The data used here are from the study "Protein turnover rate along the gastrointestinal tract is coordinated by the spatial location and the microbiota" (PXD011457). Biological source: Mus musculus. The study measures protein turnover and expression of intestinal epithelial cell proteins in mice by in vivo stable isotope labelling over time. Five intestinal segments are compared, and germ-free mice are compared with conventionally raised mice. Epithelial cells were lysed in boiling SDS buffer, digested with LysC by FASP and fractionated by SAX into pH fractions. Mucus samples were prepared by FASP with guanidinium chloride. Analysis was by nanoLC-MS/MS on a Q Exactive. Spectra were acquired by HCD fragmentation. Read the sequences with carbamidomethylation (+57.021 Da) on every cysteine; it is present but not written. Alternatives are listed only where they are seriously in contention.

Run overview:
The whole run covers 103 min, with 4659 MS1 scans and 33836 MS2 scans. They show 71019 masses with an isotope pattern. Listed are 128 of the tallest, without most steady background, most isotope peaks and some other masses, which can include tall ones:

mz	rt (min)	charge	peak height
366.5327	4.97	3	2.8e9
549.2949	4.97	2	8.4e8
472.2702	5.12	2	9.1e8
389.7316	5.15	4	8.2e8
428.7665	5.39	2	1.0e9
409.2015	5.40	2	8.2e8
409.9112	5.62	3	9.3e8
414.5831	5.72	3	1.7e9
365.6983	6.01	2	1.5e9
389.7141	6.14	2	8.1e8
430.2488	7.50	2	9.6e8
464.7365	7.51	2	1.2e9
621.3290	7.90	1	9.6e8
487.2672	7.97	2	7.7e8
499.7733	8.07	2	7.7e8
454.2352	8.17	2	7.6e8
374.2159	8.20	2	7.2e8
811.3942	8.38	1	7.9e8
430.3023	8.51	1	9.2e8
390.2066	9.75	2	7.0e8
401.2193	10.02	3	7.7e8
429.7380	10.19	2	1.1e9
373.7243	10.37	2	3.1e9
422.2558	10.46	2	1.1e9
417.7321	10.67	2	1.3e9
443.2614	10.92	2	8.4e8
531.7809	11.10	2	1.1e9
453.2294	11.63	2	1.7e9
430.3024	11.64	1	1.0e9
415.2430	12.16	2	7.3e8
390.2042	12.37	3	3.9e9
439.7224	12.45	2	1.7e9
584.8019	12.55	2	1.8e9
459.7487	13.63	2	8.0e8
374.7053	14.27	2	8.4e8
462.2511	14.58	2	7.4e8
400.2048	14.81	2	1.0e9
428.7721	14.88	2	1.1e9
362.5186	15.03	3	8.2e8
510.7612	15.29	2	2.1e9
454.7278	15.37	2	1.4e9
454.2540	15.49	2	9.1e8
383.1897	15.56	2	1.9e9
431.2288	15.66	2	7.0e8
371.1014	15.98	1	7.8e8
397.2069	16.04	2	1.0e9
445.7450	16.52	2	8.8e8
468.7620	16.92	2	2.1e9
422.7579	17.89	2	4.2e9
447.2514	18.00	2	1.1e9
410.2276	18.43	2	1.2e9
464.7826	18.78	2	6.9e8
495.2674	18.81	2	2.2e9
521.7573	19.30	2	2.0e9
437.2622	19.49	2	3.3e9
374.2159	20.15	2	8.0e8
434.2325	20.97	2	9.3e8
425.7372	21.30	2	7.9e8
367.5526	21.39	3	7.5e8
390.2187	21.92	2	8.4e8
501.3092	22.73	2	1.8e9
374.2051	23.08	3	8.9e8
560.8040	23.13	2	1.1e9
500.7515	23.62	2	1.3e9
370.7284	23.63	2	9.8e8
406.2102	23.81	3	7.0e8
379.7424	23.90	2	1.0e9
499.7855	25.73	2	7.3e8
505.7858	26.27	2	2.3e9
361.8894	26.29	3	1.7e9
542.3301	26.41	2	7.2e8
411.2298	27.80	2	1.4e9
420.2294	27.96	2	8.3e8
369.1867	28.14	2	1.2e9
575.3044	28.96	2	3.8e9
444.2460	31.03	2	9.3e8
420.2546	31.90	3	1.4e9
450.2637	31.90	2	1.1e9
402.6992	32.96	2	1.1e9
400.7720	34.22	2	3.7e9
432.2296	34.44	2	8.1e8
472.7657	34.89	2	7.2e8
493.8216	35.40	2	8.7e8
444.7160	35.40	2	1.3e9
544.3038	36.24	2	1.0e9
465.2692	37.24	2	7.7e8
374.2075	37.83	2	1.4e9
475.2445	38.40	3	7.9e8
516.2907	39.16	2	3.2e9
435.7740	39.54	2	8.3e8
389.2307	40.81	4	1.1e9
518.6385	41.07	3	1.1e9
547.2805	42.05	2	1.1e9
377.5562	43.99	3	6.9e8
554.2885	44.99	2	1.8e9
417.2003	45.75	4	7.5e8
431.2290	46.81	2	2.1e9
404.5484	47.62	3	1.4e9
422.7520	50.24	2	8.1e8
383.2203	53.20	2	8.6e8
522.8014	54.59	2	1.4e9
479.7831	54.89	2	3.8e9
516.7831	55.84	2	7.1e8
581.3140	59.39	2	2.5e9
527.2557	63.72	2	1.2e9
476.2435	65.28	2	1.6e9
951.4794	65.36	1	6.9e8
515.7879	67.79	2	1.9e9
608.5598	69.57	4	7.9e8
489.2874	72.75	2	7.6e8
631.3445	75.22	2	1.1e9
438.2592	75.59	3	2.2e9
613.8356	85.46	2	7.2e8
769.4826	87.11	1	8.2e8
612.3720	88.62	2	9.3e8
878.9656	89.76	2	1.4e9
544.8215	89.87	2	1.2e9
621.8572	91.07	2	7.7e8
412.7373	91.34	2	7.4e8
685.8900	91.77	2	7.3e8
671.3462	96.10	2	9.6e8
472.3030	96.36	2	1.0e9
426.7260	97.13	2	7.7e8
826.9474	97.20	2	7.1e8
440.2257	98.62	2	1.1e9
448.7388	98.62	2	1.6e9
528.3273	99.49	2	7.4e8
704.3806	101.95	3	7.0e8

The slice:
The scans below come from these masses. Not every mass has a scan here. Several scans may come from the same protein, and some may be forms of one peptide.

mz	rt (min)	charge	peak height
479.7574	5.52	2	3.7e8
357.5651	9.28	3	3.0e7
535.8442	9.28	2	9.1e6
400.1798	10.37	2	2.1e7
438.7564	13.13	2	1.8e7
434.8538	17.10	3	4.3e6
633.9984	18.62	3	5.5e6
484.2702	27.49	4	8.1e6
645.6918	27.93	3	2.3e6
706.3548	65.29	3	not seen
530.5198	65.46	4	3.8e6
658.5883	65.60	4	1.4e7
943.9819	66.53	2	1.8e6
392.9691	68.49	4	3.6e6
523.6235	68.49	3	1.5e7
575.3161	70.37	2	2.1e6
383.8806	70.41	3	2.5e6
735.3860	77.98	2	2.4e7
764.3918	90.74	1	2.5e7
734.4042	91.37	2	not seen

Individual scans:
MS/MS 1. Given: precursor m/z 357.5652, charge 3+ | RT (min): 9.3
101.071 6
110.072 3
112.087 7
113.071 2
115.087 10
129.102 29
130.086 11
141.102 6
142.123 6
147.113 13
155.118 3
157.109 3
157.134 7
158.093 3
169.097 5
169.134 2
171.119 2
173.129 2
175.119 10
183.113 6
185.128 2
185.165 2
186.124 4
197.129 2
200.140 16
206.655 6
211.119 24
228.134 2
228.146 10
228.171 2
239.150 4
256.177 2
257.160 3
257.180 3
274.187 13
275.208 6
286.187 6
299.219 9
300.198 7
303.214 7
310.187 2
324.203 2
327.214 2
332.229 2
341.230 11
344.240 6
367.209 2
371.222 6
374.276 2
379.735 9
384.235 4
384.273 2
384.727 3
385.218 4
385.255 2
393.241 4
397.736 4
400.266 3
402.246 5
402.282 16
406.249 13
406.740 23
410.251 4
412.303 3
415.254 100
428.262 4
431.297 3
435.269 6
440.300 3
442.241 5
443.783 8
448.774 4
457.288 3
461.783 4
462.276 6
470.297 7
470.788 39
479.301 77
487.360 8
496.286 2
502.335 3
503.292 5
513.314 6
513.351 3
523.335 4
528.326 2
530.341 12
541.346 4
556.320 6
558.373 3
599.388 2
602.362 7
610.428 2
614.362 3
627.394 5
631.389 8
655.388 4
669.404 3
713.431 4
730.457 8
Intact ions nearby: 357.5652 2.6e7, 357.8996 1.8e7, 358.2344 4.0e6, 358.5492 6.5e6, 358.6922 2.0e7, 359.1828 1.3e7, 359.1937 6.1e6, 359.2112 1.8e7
Annotation:
147.113 → y1+ +K
303.214 → y2+ +R
402.282 → y3+ +V
530.341 → y4+ +Q
631.389 → y5+ +T
730.457 → y6+ +V
443.783 → y7++ +R
479.301 → y8++ +A
185.128 → b2+ +LA
341.230 → b3+ +R
171.119 → b3++
440.300 → b4+ +V
541.346 → b5+ +T
669.404 → b6+ +Q
129.102 → y1-H2O+
130.086 → y1-NH3+
286.187 → y2-NH3+
384.273 → y3-H2O+
385.255 → y3-NH3+
513.314 → y4-NH3+
257.160 → y4-NH3++
614.362 → y5-NH3+
713.431 → y6-NH3+
435.269 → y7-NH3++
470.297 → y8-H2O++
470.788 → y8-NH3++
324.203 → b3-NH3+
523.335 → b5-H2O+
157.134 → a2+
412.303 → a4+
513.351 → a5+
327.214 → internal ARV
384.235 → internal QVR
428.262 → internal ARVT
101.071 → Imm-Q
112.087 → Imm-R-NH3
Best match: LARVTQVRK
Assignment confidence: very strong
From: Regulation of nuclear pre-mRNA domain-containing protein 1B (Rprd1b, Q9CSU0)

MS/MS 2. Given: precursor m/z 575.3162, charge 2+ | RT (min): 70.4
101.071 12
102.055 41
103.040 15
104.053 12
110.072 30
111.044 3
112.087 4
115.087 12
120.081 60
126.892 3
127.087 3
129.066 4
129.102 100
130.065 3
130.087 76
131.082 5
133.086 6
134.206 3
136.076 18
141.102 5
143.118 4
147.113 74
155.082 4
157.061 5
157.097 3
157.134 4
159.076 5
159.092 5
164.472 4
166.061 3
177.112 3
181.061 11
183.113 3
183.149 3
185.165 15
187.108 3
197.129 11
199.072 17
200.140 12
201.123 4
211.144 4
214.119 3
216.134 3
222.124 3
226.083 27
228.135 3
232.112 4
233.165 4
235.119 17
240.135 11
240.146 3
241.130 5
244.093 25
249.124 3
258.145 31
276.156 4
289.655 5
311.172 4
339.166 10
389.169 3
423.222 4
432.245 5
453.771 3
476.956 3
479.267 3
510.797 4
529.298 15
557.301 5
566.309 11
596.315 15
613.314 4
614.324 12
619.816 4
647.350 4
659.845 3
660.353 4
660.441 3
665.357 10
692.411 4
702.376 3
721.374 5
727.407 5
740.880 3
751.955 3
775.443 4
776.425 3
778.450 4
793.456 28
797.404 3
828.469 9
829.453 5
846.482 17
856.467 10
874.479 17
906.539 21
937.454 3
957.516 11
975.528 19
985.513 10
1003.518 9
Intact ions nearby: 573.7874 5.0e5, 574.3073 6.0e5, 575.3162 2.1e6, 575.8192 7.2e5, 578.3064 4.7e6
Annotation:
147.113 → y1+ +K
276.156 → y2+ +E
423.222 → y3+ +F
692.411 → y5+ +RL
793.456 → y6+ +T
906.539 → y7+ +L
453.771 → y7++
510.797 → y8++ +N
244.093 → b2+ +EN
614.324 → b5+ +LTR
727.407 → b6+ +L
874.479 → b7+ +F
1003.518 → b8+ +E
129.102 → y1-H2O+
130.087 → y1-NH3+
258.145 → y2-H2O+
775.443 → y6-H2O+
776.425 → y6-NH3+
226.083 → b2-H2O+
339.166 → b3-H2O+
596.315 → b5-H2O+
856.467 → b7-H2O+
985.513 → b8-H2O+
102.055 → a1+
846.482 → a7+
975.528 → a8+
566.309 → precursor-H2O++
200.140 → internal NL-CO
228.135 → internal NL
112.087 → Imm-R-NH3
120.081 → Imm-F
Best match: ENLTRLFEK
Assignment confidence: very strong
From: Transcription elongation factor SPT6 (Supt6h, Q62383)

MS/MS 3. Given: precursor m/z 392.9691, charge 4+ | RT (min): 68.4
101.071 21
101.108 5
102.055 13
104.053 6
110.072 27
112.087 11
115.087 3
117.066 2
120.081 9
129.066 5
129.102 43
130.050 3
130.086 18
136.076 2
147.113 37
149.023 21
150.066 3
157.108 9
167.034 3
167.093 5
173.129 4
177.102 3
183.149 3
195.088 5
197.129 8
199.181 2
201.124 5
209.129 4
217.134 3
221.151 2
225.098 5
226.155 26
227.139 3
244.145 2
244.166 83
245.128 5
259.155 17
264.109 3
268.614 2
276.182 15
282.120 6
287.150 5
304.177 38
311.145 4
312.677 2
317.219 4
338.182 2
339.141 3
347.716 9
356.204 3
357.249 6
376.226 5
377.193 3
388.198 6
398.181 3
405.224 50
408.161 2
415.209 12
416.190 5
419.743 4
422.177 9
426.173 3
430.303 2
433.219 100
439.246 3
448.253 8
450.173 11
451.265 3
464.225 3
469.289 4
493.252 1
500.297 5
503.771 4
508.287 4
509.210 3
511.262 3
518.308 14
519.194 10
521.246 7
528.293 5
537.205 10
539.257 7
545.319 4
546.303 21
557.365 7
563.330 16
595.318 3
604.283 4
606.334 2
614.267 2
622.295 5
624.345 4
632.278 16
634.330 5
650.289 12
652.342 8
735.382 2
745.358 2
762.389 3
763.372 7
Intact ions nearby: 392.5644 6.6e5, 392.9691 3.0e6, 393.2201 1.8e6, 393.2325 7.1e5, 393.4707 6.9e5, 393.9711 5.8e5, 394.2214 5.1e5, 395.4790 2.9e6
Annotation:
147.113 → y1+ +K
244.166 → y2+ +P
357.249 → y3+ +L
557.365 → y5+ +SL
347.716 → y6++ +H
376.226 → y7++ +G
419.743 → y8++ +S
448.253 → y9++ +G
304.177 → b2+ +RF
433.219 → b3+ +E
546.303 → b4+ +L
129.102 → y1-H2O+
130.086 → y1-NH3+
226.155 → y2-H2O+
227.139 → y2-NH3+
439.246 → y9-H2O++
503.771 → y10-NH3++
624.345 → y12-H2O++
287.150 → b2-NH3+
415.209 → b3-H2O+
416.190 → b3-NH3+
528.293 → b4-H2O+
276.182 → a2+
405.224 → a3+
518.308 → a4+
167.093 → internal GH-CO
173.129 → internal SL-CO
195.088 → internal GH
201.124 → internal SL
225.098 → internal HS
264.109 → internal SGH-H2O
282.120 → internal SGH
338.182 → internal HSL
339.141 → internal GSGH
451.265 → internal HSLL
101.071 → Imm-Q
101.108 → Imm-K
102.055 → Imm-E
110.072 → Imm-H
112.087 → Imm-R-NH3
120.081 → Imm-F
Best match: RFELQGSGHSLLPK
Assignment confidence: very strong
From: von Willebrand factor A domain-containing protein 8 (Vwa8, Q8CC88)

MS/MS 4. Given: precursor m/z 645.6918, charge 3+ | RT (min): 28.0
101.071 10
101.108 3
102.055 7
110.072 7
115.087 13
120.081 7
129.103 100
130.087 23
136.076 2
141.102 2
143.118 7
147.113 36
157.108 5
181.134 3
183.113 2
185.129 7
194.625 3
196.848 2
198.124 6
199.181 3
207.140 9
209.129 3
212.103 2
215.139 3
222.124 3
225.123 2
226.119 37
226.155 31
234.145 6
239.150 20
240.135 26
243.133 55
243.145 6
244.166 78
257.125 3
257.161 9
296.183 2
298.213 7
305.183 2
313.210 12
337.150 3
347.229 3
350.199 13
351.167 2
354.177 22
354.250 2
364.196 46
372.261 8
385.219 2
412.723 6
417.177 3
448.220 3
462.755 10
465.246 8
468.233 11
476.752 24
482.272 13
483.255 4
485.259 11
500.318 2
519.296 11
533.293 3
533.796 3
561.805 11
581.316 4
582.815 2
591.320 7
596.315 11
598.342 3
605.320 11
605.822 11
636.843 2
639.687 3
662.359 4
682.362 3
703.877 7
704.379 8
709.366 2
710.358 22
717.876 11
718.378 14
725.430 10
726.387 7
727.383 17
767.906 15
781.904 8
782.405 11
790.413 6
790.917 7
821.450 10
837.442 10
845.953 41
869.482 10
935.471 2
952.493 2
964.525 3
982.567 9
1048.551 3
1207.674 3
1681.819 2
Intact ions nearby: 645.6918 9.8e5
Annotation:
147.113 → y1+ +K
244.166 → y2+ +P
372.261 → y3+ +K
500.318 → y4+ +Q
725.430 → y6+ +PQ
869.482 → y8+ +GS
982.567 → y9+ +L
1207.674 → y11+ +PQ
313.210 → b2+ +RR
157.108 → b2++
485.259 → b4+ +GD
243.133 → b4++
598.342 → b5+ +L
727.383 → b6+ +E
364.196 → b6++
412.723 → b7++ +P
952.493 → b8+ +Q
476.752 → b8++
533.293 → b9++ +L
561.805 → b10++ +G
605.320 → b11++ +S
717.876 → b13++ +PQ
781.904 → b14++ +Q
845.953 → b15++ +K
129.103 → y1-H2O+
130.087 → y1-NH3+
226.155 → y2-H2O+
354.250 → y3-H2O+
296.183 → b2-NH3+
468.233 → b4-NH3+
581.316 → b5-NH3+
710.358 → b6-NH3+
935.471 → b8-NH3+
1048.551 → b9-NH3+
596.315 → b11-H2O++
837.442 → b15-NH3++
639.687 → precursor-NH3+++
198.124 → internal PQ-CO
226.119 → internal PQ
257.125 → internal QQ
257.161 → internal QK
354.177 → internal PQQ
385.219 → internal QQK
482.272 → internal PQQK
483.255 → internal PQLGS
101.071 → Imm-Q
101.108 → Imm-K
102.055 → Imm-E
533.796 → b9++ 13C
605.822 → b11++ 13C
718.378 → b13++ 13C
782.405 → b14++ 13C
Best match: RRGDLEPQLGSPQQKPK isolated at M+1
Assignment confidence: very strong
From: von Willebrand factor A domain-containing protein 8 (Vwa8, Q8CC88)

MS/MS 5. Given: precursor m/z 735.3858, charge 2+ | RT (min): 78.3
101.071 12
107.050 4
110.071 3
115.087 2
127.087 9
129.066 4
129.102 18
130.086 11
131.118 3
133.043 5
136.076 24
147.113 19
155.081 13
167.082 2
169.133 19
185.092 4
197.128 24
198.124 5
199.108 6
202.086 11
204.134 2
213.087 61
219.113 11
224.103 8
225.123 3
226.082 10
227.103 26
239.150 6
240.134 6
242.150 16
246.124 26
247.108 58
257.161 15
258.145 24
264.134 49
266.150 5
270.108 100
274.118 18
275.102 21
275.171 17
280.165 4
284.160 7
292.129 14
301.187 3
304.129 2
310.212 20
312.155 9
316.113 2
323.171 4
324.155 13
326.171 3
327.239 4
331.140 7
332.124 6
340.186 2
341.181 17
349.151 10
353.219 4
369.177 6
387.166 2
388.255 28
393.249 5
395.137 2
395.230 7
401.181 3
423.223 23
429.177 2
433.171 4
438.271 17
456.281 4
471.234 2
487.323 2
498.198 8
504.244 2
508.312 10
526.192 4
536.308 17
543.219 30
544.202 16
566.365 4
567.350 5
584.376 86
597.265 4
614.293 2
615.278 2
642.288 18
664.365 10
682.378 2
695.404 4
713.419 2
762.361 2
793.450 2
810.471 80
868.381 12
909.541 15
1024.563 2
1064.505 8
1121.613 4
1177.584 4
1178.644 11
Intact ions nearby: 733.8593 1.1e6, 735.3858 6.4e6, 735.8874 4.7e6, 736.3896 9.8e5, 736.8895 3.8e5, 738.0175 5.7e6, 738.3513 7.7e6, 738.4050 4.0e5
Annotation:
147.113 → y1+ +K
275.171 → y2+ +Q
388.255 → y3+ +L
487.323 → y4+ +V
584.376 → y5+ +P
713.419 → y6+ +E
810.471 → y7+ +P
909.541 → y8+ +V
1024.563 → y9+ +D
1121.613 → y10+ +P
1178.644 → y11+ +G
292.129 → b2+ +QY
349.151 → b3+ +G
129.102 → y1-H2O+
130.086 → y1-NH3+
257.161 → y2-H2O+
258.145 → y2-NH3+
567.350 → y5-NH3+
695.404 → y6-H2O+
793.450 → y7-NH3+
274.118 → b2-H2O+
275.102 → b2-NH3+
331.140 → b3-H2O+
332.124 → b3-NH3+
429.177 → b4-NH3+
543.219 → b5-H2O+
544.202 → b5-NH3+
642.288 → b6-H2O+
868.381 → b8-H2O+
1064.505 → b10-H2O+
1177.584 → b11-H2O+
101.071 → a1+
264.134 → a2+
127.087 → internal GP-CO
155.081 → internal GP
169.133 → internal VP-CO
185.092 → internal PD-CO
197.128 → internal VP
199.108 → internal PE-CO
213.087 → internal PD
227.103 → internal PE
242.150 → internal LQ
270.108 → internal GPD
310.212 → internal PVL
312.155 → internal PDV
324.155 → internal PEP
326.171 → internal VPE
369.177 → internal GPDV
423.223 → internal VPEP
433.171 → internal YGPD
438.271 → internal PVLQ
536.308 → internal PEPVL
664.365 → internal PEPVLQ
136.076 → Imm-Y
Best match: QYGPDVPEPVLQK
Assignment confidence: very strong
From: von Willebrand factor A domain-containing protein 8 (Vwa8, Q8CC88)

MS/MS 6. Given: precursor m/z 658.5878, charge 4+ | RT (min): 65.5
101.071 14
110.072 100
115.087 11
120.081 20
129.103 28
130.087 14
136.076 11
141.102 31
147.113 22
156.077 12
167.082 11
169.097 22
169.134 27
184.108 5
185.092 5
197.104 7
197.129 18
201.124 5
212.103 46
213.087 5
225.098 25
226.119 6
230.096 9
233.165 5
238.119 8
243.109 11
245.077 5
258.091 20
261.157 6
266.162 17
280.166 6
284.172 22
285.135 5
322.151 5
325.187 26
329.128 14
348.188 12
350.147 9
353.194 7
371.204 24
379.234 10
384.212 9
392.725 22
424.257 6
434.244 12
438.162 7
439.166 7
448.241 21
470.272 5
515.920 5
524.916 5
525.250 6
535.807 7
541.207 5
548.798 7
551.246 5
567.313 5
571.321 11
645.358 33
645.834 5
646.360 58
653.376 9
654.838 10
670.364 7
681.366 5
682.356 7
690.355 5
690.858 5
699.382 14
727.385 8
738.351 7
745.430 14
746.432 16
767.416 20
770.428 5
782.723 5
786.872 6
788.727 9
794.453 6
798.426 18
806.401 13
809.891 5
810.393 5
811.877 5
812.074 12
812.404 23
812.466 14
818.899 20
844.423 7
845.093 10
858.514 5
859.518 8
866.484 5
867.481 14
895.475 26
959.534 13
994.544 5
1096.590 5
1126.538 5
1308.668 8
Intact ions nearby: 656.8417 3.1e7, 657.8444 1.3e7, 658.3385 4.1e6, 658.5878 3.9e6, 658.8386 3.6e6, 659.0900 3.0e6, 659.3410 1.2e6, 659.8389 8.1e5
Annotation:
147.113 → y1+ +K
284.172 → y2+ +H
371.204 → y3+ +S
470.272 → y4+ +V
571.321 → y5+ +T
699.382 → y6+ +Q
812.466 → y7+ +I
959.534 → y8+ +F
1096.590 → y9+ +H
548.798 → y9++
1308.668 → y11+ +PD
654.838 → y11++
690.355 → y12++ +A
818.899 → y14++ +PC
812.074 → y22+++
844.423 → y23+++ +P
197.129 → b2+ +VP
325.187 → b4+ +AG
653.376 → b7+ +TRA
866.484 → b9+ +VN
994.544 → b10+ +Q
129.103 → y1-H2O+
130.087 → y1-NH3+
266.162 → y2-H2O+
353.194 → y3-H2O+
681.366 → y6-H2O+
682.356 → y6-NH3+
794.453 → y7-H2O+
645.834 → y11-H2O++
809.891 → y14-H2O++
810.393 → y14-NH3++
169.134 → a2+
226.119 → internal PAG
329.128 → internal PCA
350.147 → internal PDH
541.207 → internal PCAPD
101.071 → Imm-Q
110.072 → Imm-H
120.081 → Imm-F
690.858 → y12++ 13C
812.404 → y22+++ 13C
867.481 → b9+ 13C
Best match: VPAGTRAVNQPCAPDHFIQTVSHK isolated at M+1
Assignment confidence: strong
From: von Willebrand factor A domain-containing protein 8 (Vwa8, Q8CC88)

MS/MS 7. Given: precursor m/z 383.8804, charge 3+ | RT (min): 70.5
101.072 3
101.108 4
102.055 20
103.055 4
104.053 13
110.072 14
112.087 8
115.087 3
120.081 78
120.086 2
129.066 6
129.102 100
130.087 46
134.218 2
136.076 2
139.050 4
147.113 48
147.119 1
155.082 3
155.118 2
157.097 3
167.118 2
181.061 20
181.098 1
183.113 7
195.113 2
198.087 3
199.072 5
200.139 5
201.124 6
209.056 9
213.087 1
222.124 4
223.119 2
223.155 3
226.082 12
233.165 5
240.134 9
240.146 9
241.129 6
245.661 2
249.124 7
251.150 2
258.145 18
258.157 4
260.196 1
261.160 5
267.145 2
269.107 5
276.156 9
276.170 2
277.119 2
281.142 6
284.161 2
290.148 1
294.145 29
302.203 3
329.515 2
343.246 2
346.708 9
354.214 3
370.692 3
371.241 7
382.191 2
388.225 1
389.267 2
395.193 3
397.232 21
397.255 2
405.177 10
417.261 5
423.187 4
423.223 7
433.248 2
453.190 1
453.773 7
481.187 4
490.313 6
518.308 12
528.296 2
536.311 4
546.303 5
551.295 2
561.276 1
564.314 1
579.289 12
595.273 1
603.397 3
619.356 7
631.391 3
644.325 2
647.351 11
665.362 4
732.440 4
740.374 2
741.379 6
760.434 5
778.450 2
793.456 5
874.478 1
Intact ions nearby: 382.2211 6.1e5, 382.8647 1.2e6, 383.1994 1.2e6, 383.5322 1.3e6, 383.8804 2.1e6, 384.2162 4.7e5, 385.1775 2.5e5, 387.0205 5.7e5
The same neutral mass as scan 2, in a different charge state and at about the same time. Recurring here: scan 2's b7+, y1+, y2+, y3+, y6+ and y7++.
Annotation:
147.113 → y1+ +K
276.156 → y2+ +E
423.223 → y3+ +F
536.311 → y4+ +L
346.708 → y5++ +R
793.456 → y6+ +T
397.232 → y6++
453.773 → y7++ +L
874.478 → b7+
129.102 → y1-H2O+
130.087 → y1-NH3+
258.145 → y2-H2O+
388.225 → y6-H2O++
226.082 → b2-H2O+
102.055 → a1+
371.241 → internal LTR
417.261 → internal RLF
518.308 → internal TRLF
546.303 → internal RLFE
101.108 → Imm-K
112.087 → Imm-R-NH3
120.081 → Imm-F
Best match: ENLTRLFEK
Assignment confidence: very strong
From: Transcription elongation factor SPT6 (Supt6h, Q62383)

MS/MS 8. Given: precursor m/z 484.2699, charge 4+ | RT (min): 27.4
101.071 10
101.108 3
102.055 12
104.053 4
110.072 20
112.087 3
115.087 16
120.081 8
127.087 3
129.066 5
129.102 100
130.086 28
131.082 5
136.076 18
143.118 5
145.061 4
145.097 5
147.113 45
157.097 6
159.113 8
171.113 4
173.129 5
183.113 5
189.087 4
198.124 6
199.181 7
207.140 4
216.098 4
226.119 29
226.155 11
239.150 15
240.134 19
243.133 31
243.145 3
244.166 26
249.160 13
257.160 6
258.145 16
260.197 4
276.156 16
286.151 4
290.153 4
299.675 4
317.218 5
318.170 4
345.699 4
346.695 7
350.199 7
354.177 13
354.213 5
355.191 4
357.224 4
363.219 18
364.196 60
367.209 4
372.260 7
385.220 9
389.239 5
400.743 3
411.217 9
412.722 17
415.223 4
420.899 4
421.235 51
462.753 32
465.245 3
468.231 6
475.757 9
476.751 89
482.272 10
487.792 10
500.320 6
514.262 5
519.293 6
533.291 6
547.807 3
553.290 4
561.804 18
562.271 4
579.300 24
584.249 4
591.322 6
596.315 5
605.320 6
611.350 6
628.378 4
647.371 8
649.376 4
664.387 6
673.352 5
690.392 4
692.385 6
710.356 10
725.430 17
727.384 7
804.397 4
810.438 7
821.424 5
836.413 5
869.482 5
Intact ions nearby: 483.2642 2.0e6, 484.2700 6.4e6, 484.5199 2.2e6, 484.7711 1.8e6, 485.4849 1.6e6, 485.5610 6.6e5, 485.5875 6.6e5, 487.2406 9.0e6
Annotation:
147.113 → y1+ +K
244.166 → y2+ +P
372.260 → y3+ +K
500.320 → y4+ +Q
628.378 → y5+ +Q
725.430 → y6+ +P
363.219 → y6++
869.482 → y8+ +GS
243.133 → b4++
299.675 → b5++ +L
727.384 → b6+ +E
364.196 → b6++
412.722 → b7++ +P
476.751 → b8++ +Q
318.170 → b8+++
533.291 → b9++ +L
561.804 → b10++ +G
605.320 → b11++ +S
129.102 → y1-H2O+
130.086 → y1-NH3+
226.155 → y2-H2O+
611.350 → y5-NH3+
468.231 → b4-NH3+
710.356 → b6-NH3+
355.191 → b6-H2O++
553.290 → b10-NH3++
596.315 → b11-H2O++
240.134 → internal LGS-H2O
258.145 → internal LGS
354.177 → internal PQQ
354.213 → internal QKP
385.220 → internal QQK
482.272 → internal PQQK
101.071 → Imm-Q
101.108 → Imm-K
102.055 → Imm-E
112.087 → Imm-R-NH3
Best match: RRGDLEPQLGSPQQKPK
Assignment confidence: very strong
From: von Willebrand factor A domain-containing protein 8 (Vwa8, Q8CC88)

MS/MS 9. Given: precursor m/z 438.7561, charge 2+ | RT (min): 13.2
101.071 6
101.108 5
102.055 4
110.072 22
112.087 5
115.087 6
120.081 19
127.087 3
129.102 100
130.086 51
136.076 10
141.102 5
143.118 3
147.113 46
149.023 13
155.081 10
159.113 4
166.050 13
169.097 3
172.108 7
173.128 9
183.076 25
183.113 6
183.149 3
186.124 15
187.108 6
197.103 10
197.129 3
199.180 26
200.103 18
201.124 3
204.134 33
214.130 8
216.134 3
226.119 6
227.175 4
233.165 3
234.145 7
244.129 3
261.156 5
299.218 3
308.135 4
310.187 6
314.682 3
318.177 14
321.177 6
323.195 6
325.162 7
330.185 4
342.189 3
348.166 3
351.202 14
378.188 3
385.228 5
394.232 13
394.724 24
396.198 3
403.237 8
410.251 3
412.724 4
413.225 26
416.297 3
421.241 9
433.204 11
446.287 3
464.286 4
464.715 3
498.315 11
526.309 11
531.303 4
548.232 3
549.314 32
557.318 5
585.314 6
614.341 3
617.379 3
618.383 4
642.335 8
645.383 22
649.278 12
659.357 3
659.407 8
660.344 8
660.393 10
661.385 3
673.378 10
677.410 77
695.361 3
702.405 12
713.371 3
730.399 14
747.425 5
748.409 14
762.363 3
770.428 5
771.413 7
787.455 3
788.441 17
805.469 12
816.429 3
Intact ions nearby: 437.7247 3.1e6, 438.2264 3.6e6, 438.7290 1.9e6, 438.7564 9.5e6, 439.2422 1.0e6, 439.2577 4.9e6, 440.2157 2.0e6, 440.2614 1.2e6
Annotation:
147.113 → y1+ +K
204.134 → y2+ +G
351.202 → y3+ +F
464.286 → y4+ +I
677.410 → y6+ +GR
805.469 → y7+ +Q
403.237 → y7++
200.103 → b2+ +AQ
413.225 → b4+ +GR
526.309 → b5+ +I
673.378 → b6+ +F
730.399 → b7+ +G
129.102 → y1-H2O+
130.086 → y1-NH3+
186.124 → y2-H2O+
187.108 → y2-NH3+
788.441 → y7-NH3+
394.724 → y7-NH3++
183.076 → b2-NH3+
396.198 → b4-NH3+
713.371 → b7-NH3+
172.108 → a2+
385.228 → a4+
498.315 → a5+
645.383 → a6+
702.405 → a7+
214.130 → internal GR
342.189 → internal QGR
101.071 → Imm-Q
101.108 → Imm-K
112.087 → Imm-R-NH3
120.081 → Imm-F
Best match: AQGRIFGK
Assignment confidence: very strong
From: Insulin-like growth factor 2 mRNA-binding protein 2 (Igf2bp2, Q5SF07)

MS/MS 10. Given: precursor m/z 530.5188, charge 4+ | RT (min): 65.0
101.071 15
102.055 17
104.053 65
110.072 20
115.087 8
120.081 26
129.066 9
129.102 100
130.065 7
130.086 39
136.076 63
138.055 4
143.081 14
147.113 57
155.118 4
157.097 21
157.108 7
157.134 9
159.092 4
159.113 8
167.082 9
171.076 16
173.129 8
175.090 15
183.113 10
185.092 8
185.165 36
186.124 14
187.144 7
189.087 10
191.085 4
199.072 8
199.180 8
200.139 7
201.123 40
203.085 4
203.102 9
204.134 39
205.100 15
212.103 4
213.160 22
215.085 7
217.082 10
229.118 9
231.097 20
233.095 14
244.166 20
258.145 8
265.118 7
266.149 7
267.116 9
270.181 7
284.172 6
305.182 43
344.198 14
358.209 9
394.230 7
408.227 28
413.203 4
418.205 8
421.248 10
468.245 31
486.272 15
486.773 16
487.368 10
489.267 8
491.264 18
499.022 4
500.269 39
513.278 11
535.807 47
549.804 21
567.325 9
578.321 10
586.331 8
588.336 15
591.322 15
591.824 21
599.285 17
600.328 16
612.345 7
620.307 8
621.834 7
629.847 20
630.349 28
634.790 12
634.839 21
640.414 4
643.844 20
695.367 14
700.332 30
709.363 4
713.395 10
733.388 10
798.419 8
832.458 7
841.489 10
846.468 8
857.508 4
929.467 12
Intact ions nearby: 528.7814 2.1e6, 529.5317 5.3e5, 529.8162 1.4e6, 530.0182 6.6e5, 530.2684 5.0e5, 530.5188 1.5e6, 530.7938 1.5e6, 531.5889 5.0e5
Annotation:
147.113 → y1+ +K
204.134 → y2+ +G
305.182 → y3+ +T
468.245 → y4+ +Y
599.285 → y5+ +M
700.332 → y6+ +T
418.205 → b4+
266.149 → b5++ +L
344.198 → b6++ +R
408.227 → b7++ +Q
500.269 → b9++ +PS
549.804 → b10++ +V
600.328 → b11++ +T
643.844 → b12++ +S
709.363 → b13++ +M
129.102 → y1-H2O+
130.086 → y1-NH3+
186.124 → y2-H2O+
513.278 → b5-H2O+
798.419 → b7-NH3+
491.264 → b9-H2O++
591.322 → b11-H2O++
634.839 → b12-H2O++
101.071 → Imm-Q
104.053 → Imm-M
136.076 → Imm-Y
591.824 → b11-H2O++ 13C
Best match: RSSSLRQPSVTSMTMYTGK isolated at M+2
Assignment confidence: very strong
From: von Willebrand factor A domain-containing protein 8 (Vwa8, Q8CC88)

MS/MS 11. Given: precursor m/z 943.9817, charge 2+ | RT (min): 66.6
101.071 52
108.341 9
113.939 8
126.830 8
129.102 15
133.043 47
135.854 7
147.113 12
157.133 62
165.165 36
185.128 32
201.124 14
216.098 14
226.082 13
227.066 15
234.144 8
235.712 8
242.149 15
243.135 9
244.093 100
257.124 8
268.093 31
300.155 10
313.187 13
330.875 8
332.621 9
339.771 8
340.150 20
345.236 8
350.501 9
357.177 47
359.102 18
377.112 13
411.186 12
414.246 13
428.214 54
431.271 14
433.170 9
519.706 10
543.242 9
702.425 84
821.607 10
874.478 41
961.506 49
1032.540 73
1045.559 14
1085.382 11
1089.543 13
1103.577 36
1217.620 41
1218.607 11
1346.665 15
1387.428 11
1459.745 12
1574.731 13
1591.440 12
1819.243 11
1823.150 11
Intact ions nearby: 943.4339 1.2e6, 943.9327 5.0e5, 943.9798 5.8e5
Annotation:
147.113 → y1+ +K
431.271 → y3+ +RQ
702.425 → y6+ +ATV
874.478 → y8+ +GD
961.506 → y9+ +S
1032.540 → y10+ +A
1103.577 → y11+ +A
1217.620 → y12+ +N
1346.665 → y13+ +E
1459.745 → y14+ +L
185.128 → b2+ +AL
313.187 → b3+ +Q
428.214 → b4+ +D
129.102 → y1-H2O+
414.246 → y3-NH3+
411.186 → b4-NH3+
157.133 → a2+
201.124 → internal TV
216.098 → internal ASG
242.149 → internal LQ
243.135 → internal LE
244.093 → internal QD
257.124 → internal NAA
357.177 → internal LQD
101.071 → Imm-Q
Best match: ALQDLENAASGDATVRQK
Assignment confidence: very strong
From: Regulation of nuclear pre-mRNA domain-containing protein 1B (Rprd1b, Q9CSU0)

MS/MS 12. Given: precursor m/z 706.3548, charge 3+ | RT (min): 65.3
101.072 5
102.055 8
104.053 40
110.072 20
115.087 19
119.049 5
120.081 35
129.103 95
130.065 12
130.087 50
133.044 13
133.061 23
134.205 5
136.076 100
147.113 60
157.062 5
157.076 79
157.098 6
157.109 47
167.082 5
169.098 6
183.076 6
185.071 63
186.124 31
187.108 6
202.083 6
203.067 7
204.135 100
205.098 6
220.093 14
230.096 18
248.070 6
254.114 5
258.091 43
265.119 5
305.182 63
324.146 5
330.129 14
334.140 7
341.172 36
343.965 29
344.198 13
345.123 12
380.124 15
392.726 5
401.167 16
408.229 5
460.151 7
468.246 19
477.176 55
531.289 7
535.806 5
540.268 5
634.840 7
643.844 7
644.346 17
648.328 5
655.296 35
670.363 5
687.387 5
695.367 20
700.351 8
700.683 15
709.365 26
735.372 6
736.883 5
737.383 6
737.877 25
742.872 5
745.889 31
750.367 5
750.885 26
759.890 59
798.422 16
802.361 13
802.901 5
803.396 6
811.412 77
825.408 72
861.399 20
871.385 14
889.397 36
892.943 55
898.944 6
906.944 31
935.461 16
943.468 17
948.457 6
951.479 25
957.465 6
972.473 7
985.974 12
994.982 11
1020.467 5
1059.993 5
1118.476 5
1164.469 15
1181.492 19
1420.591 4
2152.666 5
Annotation:
147.113 → y1+ +K
204.135 → y2+ +G
305.182 → y3+ +T
468.246 → y4+ +Y
531.289 → b5+
687.387 → b6+ +R
344.198 → b6++
408.229 → b7++ +Q
643.844 → b12++
709.365 → b13++ +M
759.890 → b14++ +T
825.408 → b15++ +M
906.944 → b16++ +Y
957.465 → b17++ +T
985.974 → b18++ +G
129.103 → y1-H2O+
130.087 → y1-NH3+
186.124 → y2-H2O+
187.108 → y2-NH3+
972.473 → y18-NH3++
670.363 → b6-NH3+
798.422 → b7-NH3+
634.840 → b12-H2O++
750.885 → b14-H2O++
948.457 → b17-H2O++
700.351 → precursor-H2O+++
700.683 → precursor-NH3+++
101.072 → Imm-Q
104.053 → Imm-M
136.076 → Imm-Y
Best match: RSSSLRQPSVTSMTMYTGK
Assignment confidence: very strong
From: von Willebrand factor A domain-containing protein 8 (Vwa8, Q8CC88)

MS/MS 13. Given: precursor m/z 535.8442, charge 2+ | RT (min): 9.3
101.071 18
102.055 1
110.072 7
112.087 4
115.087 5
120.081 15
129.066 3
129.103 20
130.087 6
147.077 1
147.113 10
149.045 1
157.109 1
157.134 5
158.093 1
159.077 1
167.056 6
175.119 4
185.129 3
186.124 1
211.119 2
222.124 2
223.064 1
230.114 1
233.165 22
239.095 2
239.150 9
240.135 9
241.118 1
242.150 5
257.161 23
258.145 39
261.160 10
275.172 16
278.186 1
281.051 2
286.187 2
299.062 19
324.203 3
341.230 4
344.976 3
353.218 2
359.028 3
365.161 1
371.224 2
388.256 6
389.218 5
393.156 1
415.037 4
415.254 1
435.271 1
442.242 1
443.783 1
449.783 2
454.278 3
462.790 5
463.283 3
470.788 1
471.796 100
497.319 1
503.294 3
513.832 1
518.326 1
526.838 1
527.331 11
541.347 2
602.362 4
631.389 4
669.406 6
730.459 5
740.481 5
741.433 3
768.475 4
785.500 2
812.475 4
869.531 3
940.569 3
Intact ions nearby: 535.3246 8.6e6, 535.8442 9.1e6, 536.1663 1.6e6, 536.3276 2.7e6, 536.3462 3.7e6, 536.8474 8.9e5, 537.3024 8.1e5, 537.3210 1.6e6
The same neutral mass as scan 1, at another charge and at about the same time. The peaks in common include scan 1's b2+, b3+, b5+, b6+, y1+, y5+, y6+ and y7++.
Annotation:
147.113 → y1+ +K
631.389 → y5+
730.459 → y6+ +V
443.783 → y7++ +R
185.129 → b2+ +LA
341.230 → b3+ +R
541.347 → b5+ +VT
669.406 → b6+ +Q
768.475 → b7+ +V
462.790 → b8++ +R
129.103 → y1-H2O+
130.087 → y1-NH3+
286.187 → y2-NH3+
257.161 → y4-NH3++
869.531 → y7-NH3+
435.271 → y7-NH3++
940.569 → y8-NH3+
470.788 → y8-NH3++
324.203 → b3-NH3+
454.278 → b8-NH3++
157.134 → a2+
740.481 → a7+
526.838 → precursor-H2O++
527.331 → precursor-NH3++
101.071 → Imm-Q
112.087 → Imm-R-NH3
Best match: LARVTQVRK
Assignment confidence: very strong
From: Regulation of nuclear pre-mRNA domain-containing protein 1B (Rprd1b, Q9CSU0)

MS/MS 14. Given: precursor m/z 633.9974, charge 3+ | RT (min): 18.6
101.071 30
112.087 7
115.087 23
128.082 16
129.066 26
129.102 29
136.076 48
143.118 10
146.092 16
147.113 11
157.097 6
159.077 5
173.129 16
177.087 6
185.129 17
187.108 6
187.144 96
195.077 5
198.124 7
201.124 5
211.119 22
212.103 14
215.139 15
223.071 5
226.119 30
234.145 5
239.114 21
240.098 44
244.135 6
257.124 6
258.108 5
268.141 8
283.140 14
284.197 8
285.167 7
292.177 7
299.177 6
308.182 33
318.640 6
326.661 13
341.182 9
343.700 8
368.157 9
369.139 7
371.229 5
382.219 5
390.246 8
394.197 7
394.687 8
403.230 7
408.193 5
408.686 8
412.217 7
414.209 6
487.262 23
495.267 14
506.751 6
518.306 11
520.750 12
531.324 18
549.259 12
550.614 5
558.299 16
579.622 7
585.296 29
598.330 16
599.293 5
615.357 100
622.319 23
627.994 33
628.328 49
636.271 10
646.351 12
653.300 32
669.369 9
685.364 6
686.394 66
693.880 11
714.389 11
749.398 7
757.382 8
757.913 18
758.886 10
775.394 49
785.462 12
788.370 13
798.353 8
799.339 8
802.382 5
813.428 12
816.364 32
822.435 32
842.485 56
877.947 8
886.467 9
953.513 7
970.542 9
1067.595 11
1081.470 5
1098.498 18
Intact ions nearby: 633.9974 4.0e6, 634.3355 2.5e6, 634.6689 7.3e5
Annotation:
147.113 → y1+ +K
234.145 → y2+ +S
390.246 → y3+ +R
518.306 → y4+ +Q
615.357 → y5+ +P
308.182 → y5++
686.394 → y6+ +A
343.700 → y6++
785.462 → y7+ +V
842.485 → y8+ +G
970.542 → y9+ +Q
1067.595 → y10+ +P
693.880 → y12++ +RY
757.913 → y13++ +Q
822.435 → y14++ +E
886.467 → y15++ +Q
257.124 → b2+ +QQ
129.102 → y1-H2O+
598.330 → y5-NH3+
299.177 → y5-H2O++
669.369 → y6-NH3+
953.513 → y9-NH3+
685.364 → y12-NH3++
749.398 → y13-NH3++
813.428 → y14-H2O++
877.947 → y15-NH3++
239.114 → b2-H2O+
240.098 → b2-NH3+
368.157 → b3-H2O+
369.139 → b3-NH3+
653.300 → b5-NH3+
326.661 → b5-H2O++
816.364 → b6-NH3+
408.193 → b6-H2O++
408.686 → b6-NH3++
520.750 → b8-H2O++
1098.498 → b9-NH3+
549.259 → b9-H2O++
101.071 → a1+
627.994 → precursor-H2O+++
628.328 → precursor-NH3+++
157.097 → internal GV
198.124 → internal PQ-CO
226.119 → internal PQ
258.108 → internal QE
283.140 → internal PQG
285.167 → internal QR
382.219 → internal PQR
414.209 → internal EQR
112.087 → Imm-R-NH3
136.076 → Imm-Y
Best match: QQEQRYPQGVAPQRSK
Assignment confidence: very strong
From: Insulin-like growth factor 2 mRNA-binding protein 2 (Igf2bp2, Q5SF07)

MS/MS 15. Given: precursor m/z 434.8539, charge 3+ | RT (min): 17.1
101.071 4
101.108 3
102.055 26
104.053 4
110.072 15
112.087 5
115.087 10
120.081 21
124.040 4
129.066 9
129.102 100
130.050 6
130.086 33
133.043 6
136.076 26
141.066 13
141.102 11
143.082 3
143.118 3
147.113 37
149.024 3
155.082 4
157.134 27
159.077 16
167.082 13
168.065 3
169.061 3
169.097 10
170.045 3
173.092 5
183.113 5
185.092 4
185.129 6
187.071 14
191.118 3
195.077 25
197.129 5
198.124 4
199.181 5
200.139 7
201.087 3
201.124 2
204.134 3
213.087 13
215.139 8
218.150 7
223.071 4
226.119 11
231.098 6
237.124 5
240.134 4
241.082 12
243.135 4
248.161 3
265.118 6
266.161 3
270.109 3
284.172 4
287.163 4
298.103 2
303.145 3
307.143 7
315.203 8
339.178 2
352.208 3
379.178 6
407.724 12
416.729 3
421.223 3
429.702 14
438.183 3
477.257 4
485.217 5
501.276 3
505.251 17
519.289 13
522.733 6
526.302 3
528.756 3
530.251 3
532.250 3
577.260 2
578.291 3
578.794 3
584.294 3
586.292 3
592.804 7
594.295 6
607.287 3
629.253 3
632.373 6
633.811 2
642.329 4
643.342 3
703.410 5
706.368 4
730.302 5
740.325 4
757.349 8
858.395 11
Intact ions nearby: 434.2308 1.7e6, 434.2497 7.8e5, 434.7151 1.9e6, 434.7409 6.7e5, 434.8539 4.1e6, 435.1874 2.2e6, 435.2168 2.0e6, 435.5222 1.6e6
Annotation:
147.113 → y1+ +K
307.143 → y2+ +C
438.183 → y3+ +M
757.349 → y5+ +YR
379.178 → y5++
858.395 → y6+ +T
429.702 → y6++
522.733 → y8++ +GE
129.102 → y1-H2O+
130.086 → y1-NH3+
577.260 → y4-NH3+
740.325 → y5-NH3+
485.217 → y7-H2O++
241.082 → b2-H2O+
298.103 → b3-H2O+
102.055 → a1+
231.098 → a2+
421.223 → internal TYR
101.108 → Imm-K
104.053 → Imm-M
112.087 → Imm-R-NH3
133.043 → Imm-C(cam)
136.076 → Imm-Y
Best match: EEGETYRMCK
Assignment confidence: very strong
From: von Willebrand factor A domain-containing protein 8 (Vwa8, Q8CC88)

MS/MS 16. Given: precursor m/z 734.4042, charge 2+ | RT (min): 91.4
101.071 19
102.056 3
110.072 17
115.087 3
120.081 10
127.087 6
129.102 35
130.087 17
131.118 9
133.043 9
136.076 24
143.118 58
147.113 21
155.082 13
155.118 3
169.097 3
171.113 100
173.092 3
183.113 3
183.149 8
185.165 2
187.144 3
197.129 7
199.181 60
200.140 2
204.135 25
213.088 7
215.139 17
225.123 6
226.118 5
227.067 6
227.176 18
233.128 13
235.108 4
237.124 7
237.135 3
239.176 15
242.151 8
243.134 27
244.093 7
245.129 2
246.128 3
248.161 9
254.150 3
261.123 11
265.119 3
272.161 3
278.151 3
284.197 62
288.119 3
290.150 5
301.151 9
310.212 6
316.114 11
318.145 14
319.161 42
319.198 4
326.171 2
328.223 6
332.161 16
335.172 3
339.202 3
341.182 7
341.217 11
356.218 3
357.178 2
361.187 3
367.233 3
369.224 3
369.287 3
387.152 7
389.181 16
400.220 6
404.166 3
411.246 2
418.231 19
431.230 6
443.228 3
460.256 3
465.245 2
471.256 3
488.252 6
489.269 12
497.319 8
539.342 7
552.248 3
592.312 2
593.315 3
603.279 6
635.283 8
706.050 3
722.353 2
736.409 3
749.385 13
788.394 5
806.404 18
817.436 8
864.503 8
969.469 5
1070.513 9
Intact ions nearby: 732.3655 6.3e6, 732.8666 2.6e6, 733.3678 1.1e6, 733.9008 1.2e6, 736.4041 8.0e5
Annotation: none
Best match: no reliable match

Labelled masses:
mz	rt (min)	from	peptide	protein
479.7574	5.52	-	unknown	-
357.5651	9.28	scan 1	LARVTQVRK	Rprd1b
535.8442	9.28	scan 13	LARVTQVRK	Rprd1b
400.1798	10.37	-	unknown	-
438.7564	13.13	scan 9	AQGRIFGK	Igf2bp2
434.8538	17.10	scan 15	EEGETYRMCK	Vwa8
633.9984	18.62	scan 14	QQEQRYPQGVAPQRSK	Igf2bp2
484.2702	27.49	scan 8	RRGDLEPQLGSPQQKPK	Vwa8
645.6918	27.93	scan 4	RRGDLEPQLGSPQQKPK isolated at M+1	Vwa8
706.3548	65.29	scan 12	RSSSLRQPSVTSMTMYTGK	Vwa8
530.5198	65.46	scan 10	RSSSLRQPSVTSMTMYTGK isolated at M+2	Vwa8
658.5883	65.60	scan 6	VPAGTRAVNQPCAPDHFIQTVSHK isolated at M+1	Vwa8
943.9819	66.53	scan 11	ALQDLENAASGDATVRQK	Rprd1b
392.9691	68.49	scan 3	RFELQGSGHSLLPK	Vwa8
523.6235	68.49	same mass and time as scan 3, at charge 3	RFELQGSGHSLLPK	Vwa8
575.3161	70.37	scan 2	ENLTRLFEK	Supt6h
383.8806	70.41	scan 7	ENLTRLFEK	Supt6h
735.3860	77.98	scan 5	QYGPDVPEPVLQK	Vwa8
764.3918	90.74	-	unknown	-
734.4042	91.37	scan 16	unknown	-

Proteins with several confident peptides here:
- Scans 1, 11 and 13: 2 peptides of Regulation of nuclear pre-mRNA domain-containing protein 1B (Rprd1b, Q9CSU0). These scans cover residues 183-200 and 283-291 of its 326 residues.
- Scans 3, 4, 5, 6, 8, 10, 12 and 15: 6 peptides of von Willebrand factor A domain-containing protein 8 (Vwa8, Q8CC88). These scans cover residues 360-373, 404-427, 941-953, 1222-1231, 1386-1404 and 1697-1713 of its 1905 residues.
- Scans 9 and 14: 2 peptides of Insulin-like growth factor 2 mRNA-binding protein 2 (Igf2bp2, Q5SF07). These scans cover residues 481-488 and 577-592 of its 592 residues.